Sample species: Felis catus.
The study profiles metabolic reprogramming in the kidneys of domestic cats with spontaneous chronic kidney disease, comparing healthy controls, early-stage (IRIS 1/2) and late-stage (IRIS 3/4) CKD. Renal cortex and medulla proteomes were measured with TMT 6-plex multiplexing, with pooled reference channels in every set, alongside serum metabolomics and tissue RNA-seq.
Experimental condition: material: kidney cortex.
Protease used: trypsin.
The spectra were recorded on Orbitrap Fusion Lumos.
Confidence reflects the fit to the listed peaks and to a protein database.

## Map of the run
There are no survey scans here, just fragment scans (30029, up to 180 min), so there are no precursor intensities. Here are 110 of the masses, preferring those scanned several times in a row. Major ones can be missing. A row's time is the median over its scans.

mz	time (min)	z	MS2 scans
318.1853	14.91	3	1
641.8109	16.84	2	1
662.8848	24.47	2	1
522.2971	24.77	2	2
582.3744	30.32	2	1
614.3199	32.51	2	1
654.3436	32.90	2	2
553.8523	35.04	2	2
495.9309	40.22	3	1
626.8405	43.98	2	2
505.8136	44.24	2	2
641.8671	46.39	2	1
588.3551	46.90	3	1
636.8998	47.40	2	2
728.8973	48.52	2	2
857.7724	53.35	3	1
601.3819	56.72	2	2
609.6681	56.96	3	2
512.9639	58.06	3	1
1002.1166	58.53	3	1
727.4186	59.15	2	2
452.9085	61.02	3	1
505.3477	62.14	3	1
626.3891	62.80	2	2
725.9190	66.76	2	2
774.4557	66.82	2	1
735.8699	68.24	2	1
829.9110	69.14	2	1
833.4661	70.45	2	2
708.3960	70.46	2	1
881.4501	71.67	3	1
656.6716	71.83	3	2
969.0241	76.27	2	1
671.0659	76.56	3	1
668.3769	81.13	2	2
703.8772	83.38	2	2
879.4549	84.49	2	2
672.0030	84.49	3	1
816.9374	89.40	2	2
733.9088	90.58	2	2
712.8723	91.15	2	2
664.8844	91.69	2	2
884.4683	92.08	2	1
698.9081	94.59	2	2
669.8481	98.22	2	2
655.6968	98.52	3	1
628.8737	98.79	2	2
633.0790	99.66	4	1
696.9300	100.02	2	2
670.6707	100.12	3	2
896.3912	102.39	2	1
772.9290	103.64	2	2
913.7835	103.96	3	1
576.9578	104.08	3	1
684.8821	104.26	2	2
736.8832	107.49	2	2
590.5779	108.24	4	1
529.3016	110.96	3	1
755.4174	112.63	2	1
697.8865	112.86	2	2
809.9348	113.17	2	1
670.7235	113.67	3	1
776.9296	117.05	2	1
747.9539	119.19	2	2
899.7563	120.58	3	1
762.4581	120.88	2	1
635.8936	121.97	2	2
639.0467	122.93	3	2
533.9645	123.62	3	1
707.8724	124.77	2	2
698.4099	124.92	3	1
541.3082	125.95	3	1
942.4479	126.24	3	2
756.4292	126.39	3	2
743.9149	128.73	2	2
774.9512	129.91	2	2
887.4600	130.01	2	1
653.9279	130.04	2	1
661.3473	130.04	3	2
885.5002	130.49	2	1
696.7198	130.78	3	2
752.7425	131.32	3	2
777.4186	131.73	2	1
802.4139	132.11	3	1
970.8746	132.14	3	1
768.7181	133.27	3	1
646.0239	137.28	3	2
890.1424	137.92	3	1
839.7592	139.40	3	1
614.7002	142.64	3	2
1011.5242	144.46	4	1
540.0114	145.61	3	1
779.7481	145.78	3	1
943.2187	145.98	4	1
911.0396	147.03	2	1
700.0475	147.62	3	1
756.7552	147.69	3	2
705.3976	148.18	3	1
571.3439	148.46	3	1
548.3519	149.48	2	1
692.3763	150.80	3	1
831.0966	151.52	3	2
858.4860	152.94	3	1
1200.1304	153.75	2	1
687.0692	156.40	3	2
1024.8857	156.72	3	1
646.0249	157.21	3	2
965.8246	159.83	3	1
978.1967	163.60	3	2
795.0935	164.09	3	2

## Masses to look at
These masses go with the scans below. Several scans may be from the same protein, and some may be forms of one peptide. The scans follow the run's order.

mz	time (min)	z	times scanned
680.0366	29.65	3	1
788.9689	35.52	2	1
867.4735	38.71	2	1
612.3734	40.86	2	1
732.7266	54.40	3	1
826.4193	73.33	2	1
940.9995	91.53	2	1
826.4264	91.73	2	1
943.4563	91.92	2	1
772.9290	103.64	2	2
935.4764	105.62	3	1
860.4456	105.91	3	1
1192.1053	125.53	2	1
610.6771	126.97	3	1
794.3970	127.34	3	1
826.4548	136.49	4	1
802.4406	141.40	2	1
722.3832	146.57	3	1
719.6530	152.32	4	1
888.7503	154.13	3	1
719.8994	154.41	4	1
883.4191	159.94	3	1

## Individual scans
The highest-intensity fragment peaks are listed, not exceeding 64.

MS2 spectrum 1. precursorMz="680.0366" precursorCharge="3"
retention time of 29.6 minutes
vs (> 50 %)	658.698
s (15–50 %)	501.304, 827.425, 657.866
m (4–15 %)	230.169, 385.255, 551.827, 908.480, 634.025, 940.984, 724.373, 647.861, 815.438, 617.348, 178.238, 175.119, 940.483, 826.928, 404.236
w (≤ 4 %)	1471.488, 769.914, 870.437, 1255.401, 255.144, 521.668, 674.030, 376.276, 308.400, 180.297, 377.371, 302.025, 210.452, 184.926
Likeliest peptide: (+229.16)-SGLEEK(+229.16)PDSHDIPR
Reliability: probable
Fragment ions: y1 = 175.119, whole tag = 230.169, y2-NH3 = 255.144, y3 = 385.255, b6^2 = 551.827, b8^2 = 657.866, precursor-H2O^3 = 674.030, y6 = 724.373, b10^2 = 769.914, b11^2 = 827.425

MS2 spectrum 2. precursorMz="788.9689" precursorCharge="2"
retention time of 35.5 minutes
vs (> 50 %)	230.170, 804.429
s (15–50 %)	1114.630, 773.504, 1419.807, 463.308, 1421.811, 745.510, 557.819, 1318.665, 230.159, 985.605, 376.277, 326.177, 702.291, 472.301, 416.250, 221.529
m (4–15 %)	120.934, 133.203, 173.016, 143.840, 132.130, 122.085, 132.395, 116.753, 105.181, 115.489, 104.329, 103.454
Likeliest peptide: (+229.16)-WK(+229.16)PEDSK(+229.16)
Reliability: probable
Fragment ions: whole tag = 230.170, y1 = 376.277, b1 = 416.250, y2 = 463.308, b5^2 = 557.819, a2 = 745.510, b2 = 773.504, y5 = 804.429, b5 = 1114.630

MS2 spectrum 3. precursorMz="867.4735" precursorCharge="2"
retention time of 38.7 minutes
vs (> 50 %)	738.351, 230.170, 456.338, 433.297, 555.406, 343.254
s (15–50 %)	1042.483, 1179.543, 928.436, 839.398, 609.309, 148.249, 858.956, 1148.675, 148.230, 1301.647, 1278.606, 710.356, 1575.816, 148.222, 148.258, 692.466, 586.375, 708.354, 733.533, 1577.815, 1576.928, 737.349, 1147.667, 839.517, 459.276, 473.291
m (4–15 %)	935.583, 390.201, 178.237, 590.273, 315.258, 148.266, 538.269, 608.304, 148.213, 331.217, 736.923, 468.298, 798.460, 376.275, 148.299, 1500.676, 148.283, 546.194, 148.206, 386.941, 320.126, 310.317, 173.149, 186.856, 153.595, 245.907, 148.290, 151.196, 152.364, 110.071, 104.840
Likeliest peptide: (+229.16)-LIVHNGYC(+57.02)DGK(+229.16)
Reliability: secure
Fragment ions: imm H = 110.071, whole tag = 230.170, a1 = 315.258, b1 = 343.254, y1 = 376.275, y2 = 433.297, b2 = 456.338, b3 = 555.406, y8^2 = 590.273, b4 = 692.466, y4 = 708.354, precursor-NH3^2 = 858.956, y6 = 928.436, y7 = 1042.483, y8 = 1179.543, y9 = 1278.606, b9 = 1301.647

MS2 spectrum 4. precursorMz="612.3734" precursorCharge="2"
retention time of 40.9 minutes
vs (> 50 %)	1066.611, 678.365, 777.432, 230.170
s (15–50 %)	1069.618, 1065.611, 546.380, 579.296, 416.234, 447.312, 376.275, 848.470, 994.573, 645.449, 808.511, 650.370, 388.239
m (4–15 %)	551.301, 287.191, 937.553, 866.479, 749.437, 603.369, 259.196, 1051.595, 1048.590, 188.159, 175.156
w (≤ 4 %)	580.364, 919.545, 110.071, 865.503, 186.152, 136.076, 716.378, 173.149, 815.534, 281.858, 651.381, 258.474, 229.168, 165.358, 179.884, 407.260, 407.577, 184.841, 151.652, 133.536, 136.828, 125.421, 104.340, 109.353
Likeliest peptide: (+229.16)-GEYVVAK(+229.16)
Reliability: secure
Fragment ions: imm Y = 136.076, whole tag = 230.170, a1 = 259.196, b1 = 287.191, y1 = 376.275, a2 = 388.239, b2 = 416.234, y2 = 447.312, y3 = 546.380, a3 = 551.301, b3 = 579.296, precursor-H2O^2 = 603.369, y4 = 645.449, a4 = 650.370, b4 = 678.365, a5 = 749.437, b5 = 777.432, y5 = 808.511, b6 = 848.470, y6-H2O = 919.545, y6 = 937.553

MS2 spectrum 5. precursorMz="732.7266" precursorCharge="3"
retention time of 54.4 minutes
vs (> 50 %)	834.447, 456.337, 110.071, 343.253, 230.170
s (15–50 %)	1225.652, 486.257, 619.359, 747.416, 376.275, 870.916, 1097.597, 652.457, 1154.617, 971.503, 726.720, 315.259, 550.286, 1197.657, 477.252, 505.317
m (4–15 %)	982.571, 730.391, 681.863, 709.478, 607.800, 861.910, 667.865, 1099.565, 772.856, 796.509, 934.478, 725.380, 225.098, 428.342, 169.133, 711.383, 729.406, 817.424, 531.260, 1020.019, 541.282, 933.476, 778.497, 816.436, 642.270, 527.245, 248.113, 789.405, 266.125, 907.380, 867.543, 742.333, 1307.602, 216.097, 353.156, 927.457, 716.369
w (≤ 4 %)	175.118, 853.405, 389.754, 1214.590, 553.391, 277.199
Likeliest peptide: (+229.16)-LLPVGSADDGAHSQNEK(+229.16)
Reliability: secure
Fragment ions: imm H = 110.071, int SQ = 216.097, int HS = 225.098, whole tag = 230.170, int GAH = 266.125, a1 = 315.259, b1 = 343.253, int HSQ = 353.156, y1 = 376.275, a2 = 428.342, b2 = 456.337, y6-H2O^2 = 477.252, y6^2 = 486.257, y2 = 505.317, int PVGSAD = 527.245, y8-H2O^2 = 541.282, y8^2 = 550.286, b3 = 553.391, y9^2 = 607.800, y3 = 619.359, b4 = 652.457, b12^2 = 681.863, b5 = 709.478, b13-H2O^2 = 716.369, b13^2 = 725.380, precursor-H2O^3 = 726.720, y4-H2O = 729.406, y4-NH3 = 730.391, y4 = 747.416, y13^2 = 772.856, b6-H2O = 778.497, b14^2 = 789.405, b6 = 796.509, y5-H2O = 816.436, y5-NH3 = 817.424, y5 = 834.447, y15-H2O^2 = 861.910, b7 = 867.543, y15^2 = 870.916, y16^2 = 927.457, y6 = 971.503, b8 = 982.571, b9 = 1097.597, y8 = 1099.565, b10 = 1154.617, a11 = 1197.657, y9 = 1214.590, b11 = 1225.652

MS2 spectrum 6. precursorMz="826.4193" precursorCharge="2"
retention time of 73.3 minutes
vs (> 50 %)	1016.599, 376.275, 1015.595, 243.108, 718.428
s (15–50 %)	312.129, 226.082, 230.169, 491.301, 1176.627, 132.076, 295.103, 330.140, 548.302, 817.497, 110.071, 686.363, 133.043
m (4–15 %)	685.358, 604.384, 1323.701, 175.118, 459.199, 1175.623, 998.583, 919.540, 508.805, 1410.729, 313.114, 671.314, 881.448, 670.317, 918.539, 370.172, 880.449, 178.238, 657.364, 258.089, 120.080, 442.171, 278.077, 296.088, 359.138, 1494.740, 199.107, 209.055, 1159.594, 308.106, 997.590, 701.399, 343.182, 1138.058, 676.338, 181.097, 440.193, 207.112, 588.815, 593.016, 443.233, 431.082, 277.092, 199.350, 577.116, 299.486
Likeliest peptide: NQSFC(+57.02)PTVNLDK(+229.16)
Reliability: secure
Fragment ions: imm F = 120.080, imm C(cam) = 133.043, int PT-H2O = 181.097, int PT = 199.107, b2-NH3 = 226.082, whole tag = 230.169, b2 = 243.108, int C(+57.02)P = 258.089, int FC(+57.02) = 308.106, b3-H2O = 312.129, b3-NH3 = 313.114, b3 = 330.140, int C(+57.02)PT = 359.138, y1 = 376.275, b4-H2O = 459.199, y2 = 491.301, y3 = 604.384, y4-NH3 = 701.399, y4 = 718.428, y5 = 817.497, y6 = 918.539, y6+i = 919.540, y7-H2O = 997.590, y7 = 1015.595, y8 = 1175.623

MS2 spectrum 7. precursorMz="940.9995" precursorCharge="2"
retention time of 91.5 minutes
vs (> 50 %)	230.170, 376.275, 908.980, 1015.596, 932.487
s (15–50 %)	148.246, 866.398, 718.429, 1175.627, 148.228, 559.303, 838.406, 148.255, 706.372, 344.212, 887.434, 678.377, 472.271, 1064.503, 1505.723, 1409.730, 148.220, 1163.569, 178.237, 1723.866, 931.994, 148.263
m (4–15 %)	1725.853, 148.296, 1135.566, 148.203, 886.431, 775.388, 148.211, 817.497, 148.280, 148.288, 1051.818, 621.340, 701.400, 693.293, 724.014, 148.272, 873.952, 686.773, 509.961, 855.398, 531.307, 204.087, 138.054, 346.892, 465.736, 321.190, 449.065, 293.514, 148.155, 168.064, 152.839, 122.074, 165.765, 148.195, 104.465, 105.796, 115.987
Compared with scan 6, this peptide measures about 229.16 Da heavier. Shared peaks include scan 6's y1, y4, y5, y7 and y8. Shifted by that mass: scan 6's b2 to 472.271, b3 to 559.303.
Likeliest peptide: (+229.16)-NQSFC(+57.02)PTVNLDK(+229.16)
Reliability: secure
Fragment ions: whole tag = 230.170, b1 = 344.212, y1 = 376.275, b2 = 472.271, a3 = 531.307, b3 = 559.303, a4 = 678.377, y4-NH3 = 701.400, b4 = 706.372, y4 = 718.429, y5 = 817.497, a5 = 838.406, b5 = 866.398, precursor-H2O^2 = 931.994, precursor-NH3^2 = 932.487, y7 = 1015.596, b7 = 1064.503, b8 = 1163.569, y8 = 1175.627, y10 = 1409.730, b11 = 1505.723

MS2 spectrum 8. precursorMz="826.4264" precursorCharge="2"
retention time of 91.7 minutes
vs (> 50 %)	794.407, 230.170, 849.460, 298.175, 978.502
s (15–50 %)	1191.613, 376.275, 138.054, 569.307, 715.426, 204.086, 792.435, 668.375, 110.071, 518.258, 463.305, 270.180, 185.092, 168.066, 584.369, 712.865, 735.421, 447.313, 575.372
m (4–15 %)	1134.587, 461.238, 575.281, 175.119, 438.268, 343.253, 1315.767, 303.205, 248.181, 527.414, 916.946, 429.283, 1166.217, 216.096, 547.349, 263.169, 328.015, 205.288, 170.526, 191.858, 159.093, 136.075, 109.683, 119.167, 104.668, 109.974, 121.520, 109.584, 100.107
Likeliest peptide: (+42.01)-AALYGGVEGGGSQSK(+229.16)
Reliability: secure
Fragment ions: imm Y = 136.075, b2 = 185.092, int SQ = 216.096, whole tag = 230.170, a3 = 270.180, b3 = 298.175, y1 = 376.275, b4 = 461.238, y2 = 463.305, b5 = 518.258, b6 = 575.281, y5 = 735.421, y6 = 792.435, y7 = 849.460, y8 = 978.502, y10 = 1134.587, y11 = 1191.613

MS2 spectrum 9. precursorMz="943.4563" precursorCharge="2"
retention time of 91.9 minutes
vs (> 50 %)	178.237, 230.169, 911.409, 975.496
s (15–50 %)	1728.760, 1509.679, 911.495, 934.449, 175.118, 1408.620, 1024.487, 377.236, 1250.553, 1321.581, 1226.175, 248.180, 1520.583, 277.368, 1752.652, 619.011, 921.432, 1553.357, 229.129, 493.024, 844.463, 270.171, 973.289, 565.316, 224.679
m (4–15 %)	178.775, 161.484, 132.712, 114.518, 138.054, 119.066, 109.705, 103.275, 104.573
Likeliest peptide: (+229.16)-FTSAC(+57.02)DLGGC(+57.02)TGALAR
Reliability: probable
Fragment ions: y1 = 175.118, y2-NH3 = 229.129, whole tag = 230.169, b1 = 377.236, b3 = 565.316, b6 = 911.409, precursor-H2O^2 = 934.449, y10 = 975.496, b7 = 1024.487, y12 = 1250.553, y13 = 1321.581, y14 = 1408.620, y15 = 1509.679

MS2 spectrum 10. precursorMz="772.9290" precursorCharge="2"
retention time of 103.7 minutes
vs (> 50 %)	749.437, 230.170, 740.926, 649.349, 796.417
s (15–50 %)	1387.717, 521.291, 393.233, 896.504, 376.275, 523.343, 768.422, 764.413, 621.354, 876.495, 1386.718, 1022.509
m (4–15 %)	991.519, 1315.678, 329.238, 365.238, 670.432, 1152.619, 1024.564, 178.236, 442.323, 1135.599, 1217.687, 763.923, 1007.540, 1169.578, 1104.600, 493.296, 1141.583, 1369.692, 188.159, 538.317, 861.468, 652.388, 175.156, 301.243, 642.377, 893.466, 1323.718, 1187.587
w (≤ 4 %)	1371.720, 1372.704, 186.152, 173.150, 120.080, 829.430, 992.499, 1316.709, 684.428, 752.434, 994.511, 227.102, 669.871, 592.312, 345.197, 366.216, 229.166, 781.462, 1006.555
Likeliest peptide: (+229.16)-YQQFPEFK(+229.16)
Reliability: secure
Fragment ions: imm F = 120.080, int PE = 227.102, whole tag = 230.170, a1 = 365.238, y4-H2O^2 = 366.216, y1 = 376.275, b1 = 393.233, a2 = 493.296, b2 = 521.291, y2 = 523.343, a3 = 621.354, b3 = 649.349, y3 = 652.388, y4 = 749.437, precursor-H2O^2 = 763.923, precursor-NH3^2 = 764.413, a4 = 768.422, b4 = 796.417, b5 = 893.466, y5 = 896.504, a6 = 994.511, y6-H2O = 1006.555, y6-NH3 = 1007.540, b6 = 1022.509, y6 = 1024.564, y7-NH3 = 1135.599, a7 = 1141.583, y7 = 1152.619, b7 = 1169.578

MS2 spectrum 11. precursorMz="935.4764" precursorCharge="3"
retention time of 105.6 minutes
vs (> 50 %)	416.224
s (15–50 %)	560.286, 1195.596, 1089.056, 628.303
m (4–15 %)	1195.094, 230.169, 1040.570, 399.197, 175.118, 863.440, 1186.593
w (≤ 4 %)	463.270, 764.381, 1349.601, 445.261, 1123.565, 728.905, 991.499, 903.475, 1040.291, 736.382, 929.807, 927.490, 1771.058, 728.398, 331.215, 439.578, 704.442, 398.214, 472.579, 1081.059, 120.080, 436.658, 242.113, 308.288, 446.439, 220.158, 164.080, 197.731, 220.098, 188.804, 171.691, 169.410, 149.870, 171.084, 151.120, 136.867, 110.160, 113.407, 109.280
Likeliest peptide: (+229.16)-TNN(+0.98)GFVQNEDILEK(+229.16)DPDPGSR
Reliability: secure
Fragment ions: imm F = 120.080, y1 = 175.118, whole tag = 230.169, int PGS = 242.113, b1 = 331.215, y4-H2O = 398.214, y4-NH3 = 399.197, y4 = 416.224, b2 = 445.261, b3 = 560.286, y6 = 628.303, y11^2 = 728.398, y11^2+i = 728.905, a5 = 736.382, b5 = 764.381, b6 = 863.440, precursor-NH3^3 = 929.807, b7 = 991.499, b15^2 = 1089.056, b17-NH3^2 = 1186.593, b17^2 = 1195.094, b17^2+i = 1195.596, b10 = 1349.601

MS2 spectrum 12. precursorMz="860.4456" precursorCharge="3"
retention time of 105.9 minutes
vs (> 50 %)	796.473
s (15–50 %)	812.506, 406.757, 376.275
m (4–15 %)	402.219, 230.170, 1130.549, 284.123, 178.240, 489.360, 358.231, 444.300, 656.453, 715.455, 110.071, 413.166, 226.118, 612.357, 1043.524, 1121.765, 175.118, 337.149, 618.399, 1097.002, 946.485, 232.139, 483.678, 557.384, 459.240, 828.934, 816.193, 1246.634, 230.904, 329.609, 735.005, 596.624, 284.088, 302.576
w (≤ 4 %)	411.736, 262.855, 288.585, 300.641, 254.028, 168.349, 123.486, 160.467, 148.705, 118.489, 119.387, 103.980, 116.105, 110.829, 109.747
Likeliest peptide: (+229.16)-GDPLASGSESPGEEPQPPELK(+229.16)
Reliability: probable
Fragment ions: whole tag = 230.170, int PGE = 284.123, y4^2 = 358.231, y1 = 376.275, b2 = 402.219, y5^2 = 406.757, int PGEE = 413.166, y2 = 489.360, b4 = 612.357, y3 = 618.399, y4 = 715.455, y5 = 812.506, b9 = 1043.524, b10 = 1130.549

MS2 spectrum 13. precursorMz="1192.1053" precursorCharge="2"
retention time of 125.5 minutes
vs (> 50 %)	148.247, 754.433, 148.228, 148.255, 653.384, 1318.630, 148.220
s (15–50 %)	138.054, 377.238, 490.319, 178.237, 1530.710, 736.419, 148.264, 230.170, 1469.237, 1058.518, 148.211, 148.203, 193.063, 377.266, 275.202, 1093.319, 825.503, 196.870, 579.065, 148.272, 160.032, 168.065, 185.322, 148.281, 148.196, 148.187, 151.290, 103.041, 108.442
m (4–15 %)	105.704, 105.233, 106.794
Likeliest peptide: (+229.16)-FLYTVPN(+0.98)GNNPTGNSLTTSR
Reliability: favoured
Fragment ions: whole tag = 230.170, b1 = 377.238, b2 = 490.319, b3 = 653.384, b4-H2O = 736.419, b4 = 754.433, y13 = 1318.630, y15 = 1530.710

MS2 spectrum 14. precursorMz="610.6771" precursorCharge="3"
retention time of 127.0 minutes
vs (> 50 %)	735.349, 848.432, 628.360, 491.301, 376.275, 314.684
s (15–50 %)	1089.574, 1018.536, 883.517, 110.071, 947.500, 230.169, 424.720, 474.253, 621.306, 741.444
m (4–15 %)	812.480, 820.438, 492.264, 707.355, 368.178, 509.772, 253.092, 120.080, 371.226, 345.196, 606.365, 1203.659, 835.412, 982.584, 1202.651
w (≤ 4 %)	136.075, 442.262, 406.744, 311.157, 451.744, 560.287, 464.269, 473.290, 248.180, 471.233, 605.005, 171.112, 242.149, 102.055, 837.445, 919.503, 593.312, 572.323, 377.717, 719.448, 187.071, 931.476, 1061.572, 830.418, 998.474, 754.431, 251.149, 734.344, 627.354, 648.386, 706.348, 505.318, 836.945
Likeliest peptide: (+229.16)-DFENLVAAIHDK(+229.16)
Reliability: secure
Fragment ions: imm E = 102.055, imm H = 110.071, imm F = 120.080, int VA = 171.112, whole tag = 230.169, int VAA = 242.149, int IH = 251.149, int HD = 253.092, y3^2 = 314.684, b1 = 345.196, y4^2 = 371.226, y1 = 376.275, y5^2 = 406.744, y6^2 = 442.262, a2 = 464.269, y2-H2O = 473.290, b2-H2O = 474.253, y2 = 491.301, b2 = 492.264, a3 = 593.312, precursor-NH3^3 = 605.005, b3 = 621.306, y3 = 628.360, a4 = 707.355, b4 = 735.349, y4 = 741.444, y5 = 812.480, a5 = 820.438, b5-H2O = 830.418, b5 = 848.432, y6 = 883.517, a6 = 919.503, b6 = 947.500, y7 = 982.584, b7 = 1018.536, b8 = 1089.574, b9 = 1202.651, b9+i = 1203.659

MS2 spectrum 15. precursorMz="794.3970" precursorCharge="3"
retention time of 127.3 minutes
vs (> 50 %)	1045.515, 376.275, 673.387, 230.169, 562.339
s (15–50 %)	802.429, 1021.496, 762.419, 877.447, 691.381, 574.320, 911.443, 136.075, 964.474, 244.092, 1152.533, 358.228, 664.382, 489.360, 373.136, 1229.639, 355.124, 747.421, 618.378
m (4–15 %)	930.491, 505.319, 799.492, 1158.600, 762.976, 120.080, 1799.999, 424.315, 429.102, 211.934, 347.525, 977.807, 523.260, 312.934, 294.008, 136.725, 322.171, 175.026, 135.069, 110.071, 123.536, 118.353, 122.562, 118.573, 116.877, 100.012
Likeliest peptide: (+229.16)-LC(+57.02)AVEQDLAMGSDAEGEK(+229.16)
Reliability: secure
Fragment ions: whole tag = 230.169, int QD = 244.092, int EQD-H2O = 355.124, int EQD = 373.136, y1 = 376.275, y2 = 505.319, y3 = 562.339, b3 = 574.320, b4 = 673.387, y4 = 691.381, y5 = 762.419, b5 = 802.429, y6 = 877.447, b6 = 930.491, y7 = 964.474, y8 = 1021.496, b7 = 1045.515, y9 = 1152.533, b8 = 1158.600, b9 = 1229.639

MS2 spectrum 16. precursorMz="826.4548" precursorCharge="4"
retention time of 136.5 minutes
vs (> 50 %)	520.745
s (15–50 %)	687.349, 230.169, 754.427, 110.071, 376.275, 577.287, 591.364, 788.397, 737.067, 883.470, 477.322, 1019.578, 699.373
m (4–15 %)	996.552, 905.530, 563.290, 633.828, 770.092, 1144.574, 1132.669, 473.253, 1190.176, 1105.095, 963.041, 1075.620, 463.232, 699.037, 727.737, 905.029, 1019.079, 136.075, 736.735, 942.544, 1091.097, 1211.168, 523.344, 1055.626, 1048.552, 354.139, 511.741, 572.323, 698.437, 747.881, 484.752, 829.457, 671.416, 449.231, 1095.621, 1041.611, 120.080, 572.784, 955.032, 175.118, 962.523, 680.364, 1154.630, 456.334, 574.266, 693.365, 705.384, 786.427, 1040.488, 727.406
Likeliest peptide: (+229.16)-GGEVDTHDILLDK(+229.16)GEGLVLEYNTK(+229.16)
Reliability: secure
Fragment ions: imm H = 110.071, imm Y = 136.075, whole tag = 230.169, int DTH = 354.139, y1 = 376.275, b7^2 = 463.232, b3 = 473.253, y2 = 477.322, b8-H2O^2 = 511.741, b8^2 = 520.745, b4 = 572.323, b9^2 = 577.287, y3 = 591.364, b10^2 = 633.828, b5 = 687.349, b16^3 = 699.037, b16^3+i = 699.373, b17^3 = 736.735, b12^2 = 747.881, y4 = 754.427, b6 = 788.397, y5 = 883.470, y12^2 = 905.029, y12^2+i = 905.530, y6 = 996.552, y14^2 = 1019.079, y14^2+i = 1019.578, b8 = 1040.488, y15^2 = 1075.620, y7 = 1095.621

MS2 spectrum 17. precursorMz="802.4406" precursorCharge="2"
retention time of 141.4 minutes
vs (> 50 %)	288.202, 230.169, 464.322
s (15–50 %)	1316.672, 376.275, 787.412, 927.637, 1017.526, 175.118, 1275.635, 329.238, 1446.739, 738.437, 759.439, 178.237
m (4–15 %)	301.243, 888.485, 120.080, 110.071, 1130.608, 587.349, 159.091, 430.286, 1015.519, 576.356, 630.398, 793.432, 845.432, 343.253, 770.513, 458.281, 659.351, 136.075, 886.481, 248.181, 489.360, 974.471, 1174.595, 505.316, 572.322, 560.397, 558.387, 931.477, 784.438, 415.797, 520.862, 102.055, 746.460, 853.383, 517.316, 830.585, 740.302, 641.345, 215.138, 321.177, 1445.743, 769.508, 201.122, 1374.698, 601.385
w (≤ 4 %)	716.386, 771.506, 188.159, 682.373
Likeliest peptide: (+229.16)-VTSLEEELADLR
Reliability: secure
Fragment ions: imm E = 102.055, y1 = 175.118, int SL = 201.122, whole tag = 230.169, y2 = 288.202, a1 = 301.243, b1 = 329.238, b2 = 430.286, b3 = 517.316, y5 = 587.349, b4 = 630.398, y6 = 716.386, b5 = 759.439, precursor-H2O^2 = 793.432, y7 = 845.432, b6 = 888.485, y8 = 974.471, b7 = 1017.526, b8 = 1130.608, y10 = 1174.595, y11 = 1275.635, b10 = 1316.672

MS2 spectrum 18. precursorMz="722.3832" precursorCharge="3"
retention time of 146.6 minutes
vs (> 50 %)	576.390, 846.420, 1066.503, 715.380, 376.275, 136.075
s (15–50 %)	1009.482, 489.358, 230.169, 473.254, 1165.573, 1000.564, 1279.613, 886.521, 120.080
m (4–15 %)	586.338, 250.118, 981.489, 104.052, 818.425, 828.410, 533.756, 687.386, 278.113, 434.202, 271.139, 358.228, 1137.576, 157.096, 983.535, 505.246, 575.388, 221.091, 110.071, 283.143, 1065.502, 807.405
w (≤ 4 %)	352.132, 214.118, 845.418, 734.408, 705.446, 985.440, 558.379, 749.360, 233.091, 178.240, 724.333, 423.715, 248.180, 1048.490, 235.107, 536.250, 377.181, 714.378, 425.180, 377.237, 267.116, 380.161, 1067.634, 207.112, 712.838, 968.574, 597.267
Likeliest peptide: (+229.16)-QDLEMYGVNYFSIK(+229.16)
Reliability: secure
Fragment ions: imm M = 104.052, imm F = 120.080, imm Y = 136.075, int GV = 157.096, int FS-CO = 207.112, int VN = 214.118, int YG = 221.091, whole tag = 230.169, int FS = 235.107, int NY-CO = 250.118, int GVN = 271.139, int NY = 278.113, int MYG = 352.132, b1 = 358.228, y1 = 376.275, int VNY = 377.181, int NYF = 425.180, int YGVN = 434.202, b2 = 473.254, y2 = 489.358, y3-H2O = 558.379, y3 = 576.390, b3 = 586.338, a4 = 687.386, y4-H2O = 705.446, b4 = 715.380, a5 = 818.425, b5-H2O = 828.410, b5 = 846.420, y5 = 886.521, a6 = 981.489, y6-NH3 = 983.535, y6 = 1000.564, b6 = 1009.482, b7-H2O = 1048.490, b7 = 1066.503, a8 = 1137.576, b8 = 1165.573, b9 = 1279.613

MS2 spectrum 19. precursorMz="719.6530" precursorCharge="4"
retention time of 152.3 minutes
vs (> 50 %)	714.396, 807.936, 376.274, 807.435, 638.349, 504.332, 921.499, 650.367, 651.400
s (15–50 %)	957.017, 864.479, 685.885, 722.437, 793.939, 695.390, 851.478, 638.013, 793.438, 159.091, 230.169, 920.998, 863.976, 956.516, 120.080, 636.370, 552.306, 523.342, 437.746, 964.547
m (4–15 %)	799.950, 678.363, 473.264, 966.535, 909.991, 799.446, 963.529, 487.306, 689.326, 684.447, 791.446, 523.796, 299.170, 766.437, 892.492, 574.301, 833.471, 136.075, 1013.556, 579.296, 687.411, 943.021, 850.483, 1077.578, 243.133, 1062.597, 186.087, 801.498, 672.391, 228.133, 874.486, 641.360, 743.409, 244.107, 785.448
Likeliest peptide: (+229.16)-GATDDK(+229.16)GPVAGWLNALEAFQK(+229.16)
Reliability: secure
Fragment ions: imm F = 120.080, imm W = 159.091, int NA = 186.087, int LN = 228.133, whole tag = 230.169, int LE = 243.133, int GW = 244.107, int LNA = 299.170, y1 = 376.274, y2-NH3 = 487.306, y2 = 504.332, b6^2 = 523.796, b7^2 = 552.306, b4 = 574.301, b9-H2O^2 = 641.360, b9^2 = 650.367, y3 = 651.400, b10^2 = 685.885, b5 = 689.326, b11^2 = 714.396, y4 = 722.437, b12^2 = 807.435, b12^2+i = 807.936, y5-H2O = 833.471, y5 = 851.478, b13^2 = 863.976, b13^2+i = 864.479, b14^2 = 920.998, b14^2+i = 921.499, b15^2 = 956.516, b15^2+i = 957.017, b17^2 = 1077.578

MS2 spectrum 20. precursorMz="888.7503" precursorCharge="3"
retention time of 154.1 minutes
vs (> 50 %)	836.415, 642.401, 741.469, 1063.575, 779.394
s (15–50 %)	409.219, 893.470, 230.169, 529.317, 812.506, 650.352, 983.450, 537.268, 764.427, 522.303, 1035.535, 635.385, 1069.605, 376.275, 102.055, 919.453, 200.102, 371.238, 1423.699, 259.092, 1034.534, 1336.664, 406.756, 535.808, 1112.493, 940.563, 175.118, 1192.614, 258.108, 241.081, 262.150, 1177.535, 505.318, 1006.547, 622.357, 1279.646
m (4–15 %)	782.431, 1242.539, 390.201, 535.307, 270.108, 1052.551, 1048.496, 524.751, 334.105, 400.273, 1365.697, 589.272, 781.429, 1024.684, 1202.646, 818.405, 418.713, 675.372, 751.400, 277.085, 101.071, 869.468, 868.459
Likeliest peptide: (+229.16)-FC(+57.02)LEGM(+15.99)EESGSEGLEELIFSR
Reliability: secure
Fragment ions: imm E = 102.055, y1 = 175.118, whole tag = 230.169, int EE-H2O = 241.081, int EE = 259.092, y2 = 262.150, int M(+15.99)E = 277.085, int EGM(+15.99) = 334.105, y3 = 409.219, y4 = 522.303, b2 = 537.268, a3 = 622.357, y5 = 635.385, b3 = 650.352, a4 = 751.400, y6 = 764.427, b4 = 779.394, b5-H2O = 818.405, b5 = 836.415, y7 = 893.470, b6-CH4SO = 919.453, b6 = 983.450, y8 = 1006.547, b7-CH4SO = 1048.496, y9 = 1063.575, b7 = 1112.493, b8-CH4SO = 1177.535, y10 = 1192.614, y11 = 1279.646, y12 = 1336.664, y13 = 1423.699

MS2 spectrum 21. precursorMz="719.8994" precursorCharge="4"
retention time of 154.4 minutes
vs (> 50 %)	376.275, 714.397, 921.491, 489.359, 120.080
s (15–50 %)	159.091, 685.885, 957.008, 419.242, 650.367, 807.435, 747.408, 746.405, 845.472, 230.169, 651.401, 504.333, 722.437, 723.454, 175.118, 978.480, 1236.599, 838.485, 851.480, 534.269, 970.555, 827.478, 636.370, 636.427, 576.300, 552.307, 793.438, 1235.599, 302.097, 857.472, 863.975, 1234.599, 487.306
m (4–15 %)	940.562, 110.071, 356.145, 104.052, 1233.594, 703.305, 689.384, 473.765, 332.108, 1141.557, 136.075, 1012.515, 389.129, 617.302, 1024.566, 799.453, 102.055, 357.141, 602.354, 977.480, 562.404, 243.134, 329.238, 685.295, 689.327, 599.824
Against scan 19, the neutral mass is about 0.99 Da heavier. Recurring here: that scan's b11^2, b12^2, b13^2, y1, y2, y3, y4 and y5. Shifted by that mass, divided by the ion's charge: scan 19's b14^2 to 921.491, b15^2 to 957.008.
Likeliest peptide: (+229.16)-GATDDK(+229.16)GPVAGWLN(+0.98)ALEAFQK(+229.16)
Reliability: secure
Fragment ions: imm E = 102.055, imm F = 120.080, imm W = 159.091, whole tag = 230.169, int LE = 243.134, int TDD = 332.108, y1 = 376.275, y2-NH3 = 487.306, y2 = 504.333, b7^2 = 552.307, b9^2 = 650.367, y3 = 651.401, b10^2 = 685.885, b5 = 689.327, b11^2 = 714.397, y4 = 722.437, b12^2 = 807.435, y5 = 851.480, b13^2 = 863.975, b14^2 = 921.491, b15^2 = 957.008

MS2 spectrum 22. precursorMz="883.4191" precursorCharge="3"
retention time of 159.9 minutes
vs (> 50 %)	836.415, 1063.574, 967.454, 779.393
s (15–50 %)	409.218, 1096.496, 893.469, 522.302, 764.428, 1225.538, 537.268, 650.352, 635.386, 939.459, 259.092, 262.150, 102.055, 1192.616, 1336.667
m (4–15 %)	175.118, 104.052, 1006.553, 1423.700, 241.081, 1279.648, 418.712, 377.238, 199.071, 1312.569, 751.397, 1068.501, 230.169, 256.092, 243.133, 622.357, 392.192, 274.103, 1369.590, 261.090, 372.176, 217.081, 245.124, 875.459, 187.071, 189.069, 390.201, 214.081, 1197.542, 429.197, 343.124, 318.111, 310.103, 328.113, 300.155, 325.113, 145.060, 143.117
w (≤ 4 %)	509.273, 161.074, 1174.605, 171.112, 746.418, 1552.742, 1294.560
Against scan 20, the neutral mass is about 15.99 Da lighter. Recurring here: that scan's y6, y7, y8, y9, y10, y11, y12 and y13. Moved by the same mass: scan 20's b6 to 967.454, b7 to 1096.496.
Likeliest peptide: (+229.16)-FC(+57.02)LEGMEESGSEGLEELIFSR
Reliability: secure
Fragment ions: imm E = 102.055, imm M = 104.052, int GL-CO = 143.117, int SG = 145.060, int GM-CO = 161.074, int GL = 171.112, y1 = 175.118, int EG = 187.071, int GM = 189.069, int ES-H2O = 199.071, int ES = 217.081, whole tag = 230.169, int EE-H2O = 241.081, int LE = 243.133, y2-NH3 = 245.124, int ESG-H2O = 256.092, int EE = 259.092, int ME = 261.090, y2 = 262.150, int ESG = 274.103, int LEG = 300.155, int EGM = 318.111, int LEE = 372.176, b1 = 377.238, y3-NH3 = 392.192, y3 = 409.218, int EGLE = 429.197, a2 = 509.273, y4 = 522.302, b2 = 537.268, a3 = 622.357, y5 = 635.386, b3 = 650.352, y6-H2O = 746.418, a4 = 751.397, y6 = 764.428, b4 = 779.393, b5 = 836.415, y7-H2O = 875.459, y7 = 893.469, a6 = 939.459, b6 = 967.454, y8 = 1006.553, y9 = 1063.574, a7 = 1068.501, b7 = 1096.496, y10-H2O = 1174.605, y10 = 1192.616, a8 = 1197.542, b8 = 1225.538, y11 = 1279.648, b9-H2O = 1294.560, b9 = 1312.569, y12 = 1336.667, b10 = 1369.590, y13 = 1423.700, y14 = 1552.742

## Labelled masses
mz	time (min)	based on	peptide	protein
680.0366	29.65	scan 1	(+229.16)-SGLEEK(+229.16)PDSHDIPR	COX15
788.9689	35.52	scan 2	(+229.16)-WK(+229.16)PEDSK(+229.16)	AADAT
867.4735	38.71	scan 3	(+229.16)-LIVHNGYC(+57.02)DGK(+229.16)	RBP4
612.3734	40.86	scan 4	(+229.16)-GEYVVAK(+229.16)	NDUFS7
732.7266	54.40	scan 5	(+229.16)-LLPVGSADDGAHSQNEK(+229.16)	CNDP2
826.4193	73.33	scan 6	NQSFC(+57.02)PTVNLDK(+229.16)	RPL27A
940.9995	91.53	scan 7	(+229.16)-NQSFC(+57.02)PTVNLDK(+229.16)	RPL27A
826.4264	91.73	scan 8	(+42.01)-AALYGGVEGGGSQSK(+229.16)	NAGK
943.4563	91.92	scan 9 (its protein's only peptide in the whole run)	(+229.16)-FTSAC(+57.02)DLGGC(+57.02)TGALAR	ASMTL (rests on one peptide)
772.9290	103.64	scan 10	(+229.16)-YQQFPEFK(+229.16)	COX15
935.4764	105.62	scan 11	(+229.16)-TNN(+0.98)GFVQNEDILEK(+229.16)DPDPGSR	SLC3A1
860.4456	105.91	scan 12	(+229.16)-GDPLASGSESPGEEPQPPELK(+229.16)	FKBP15
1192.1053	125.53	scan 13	(+229.16)-FLYTVPN(+0.98)GNNPTGNSLTTSR (uncertain)	AADAT, if the peptide is right
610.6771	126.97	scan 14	(+229.16)-DFENLVAAIHDK(+229.16)	SLC3A1
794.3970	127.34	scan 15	(+229.16)-LC(+57.02)AVEQDLAMGSDAEGEK(+229.16)	STXBP2
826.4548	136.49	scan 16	(+229.16)-GGEVDTHDILLDK(+229.16)GEGLVLEYNTK(+229.16)	SLC3A1
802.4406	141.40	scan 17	(+229.16)-VTSLEEELADLR	FKBP15
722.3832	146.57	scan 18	(+229.16)-QDLEMYGVNYFSIK(+229.16)	MSN
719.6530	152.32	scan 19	(+229.16)-GATDDK(+229.16)GPVAGWLNALEAFQK(+229.16)	CNDP2
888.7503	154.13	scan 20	(+229.16)-FC(+57.02)LEGM(+15.99)EESGSEGLEELIFSR	CNDP2
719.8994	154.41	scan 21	(+229.16)-GATDDK(+229.16)GPVAGWLN(+0.98)ALEAFQK(+229.16)	CNDP2
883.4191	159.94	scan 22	(+229.16)-FC(+57.02)LEGMEESGSEGLEELIFSR	CNDP2

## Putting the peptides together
- Scans 1 and 10: 2 peptides of Cytochrome c oxidase assembly homolog COX15 (COX15, A0ABI7YH45). These scans cover residues 127-134 and 207-220 of its 413 residues.
- Scans 5, 19, 20, 21 and 22: 3 peptides of Cytosolic non-specific dipeptidase (CNDP2, A0ABI7X4T6). These scans cover residues 129-149, 160-180 and 434-450 of its 475 residues.
- Scans 11, 14 and 16: 3 peptides of Glycosyl hydrolase family 13 catalytic domain-containing protein (SLC3A1, A0ABI7XXP2). These scans cover residues 20-40, 188-199 and 626-649 of its 681 residues.
- Scans 12 and 17: 2 peptides of peptidylprolyl isomerase (FKBP15, A0ABI7XIA3). These scans cover residues 838-849 and 1197-1217 of its 1320 residues.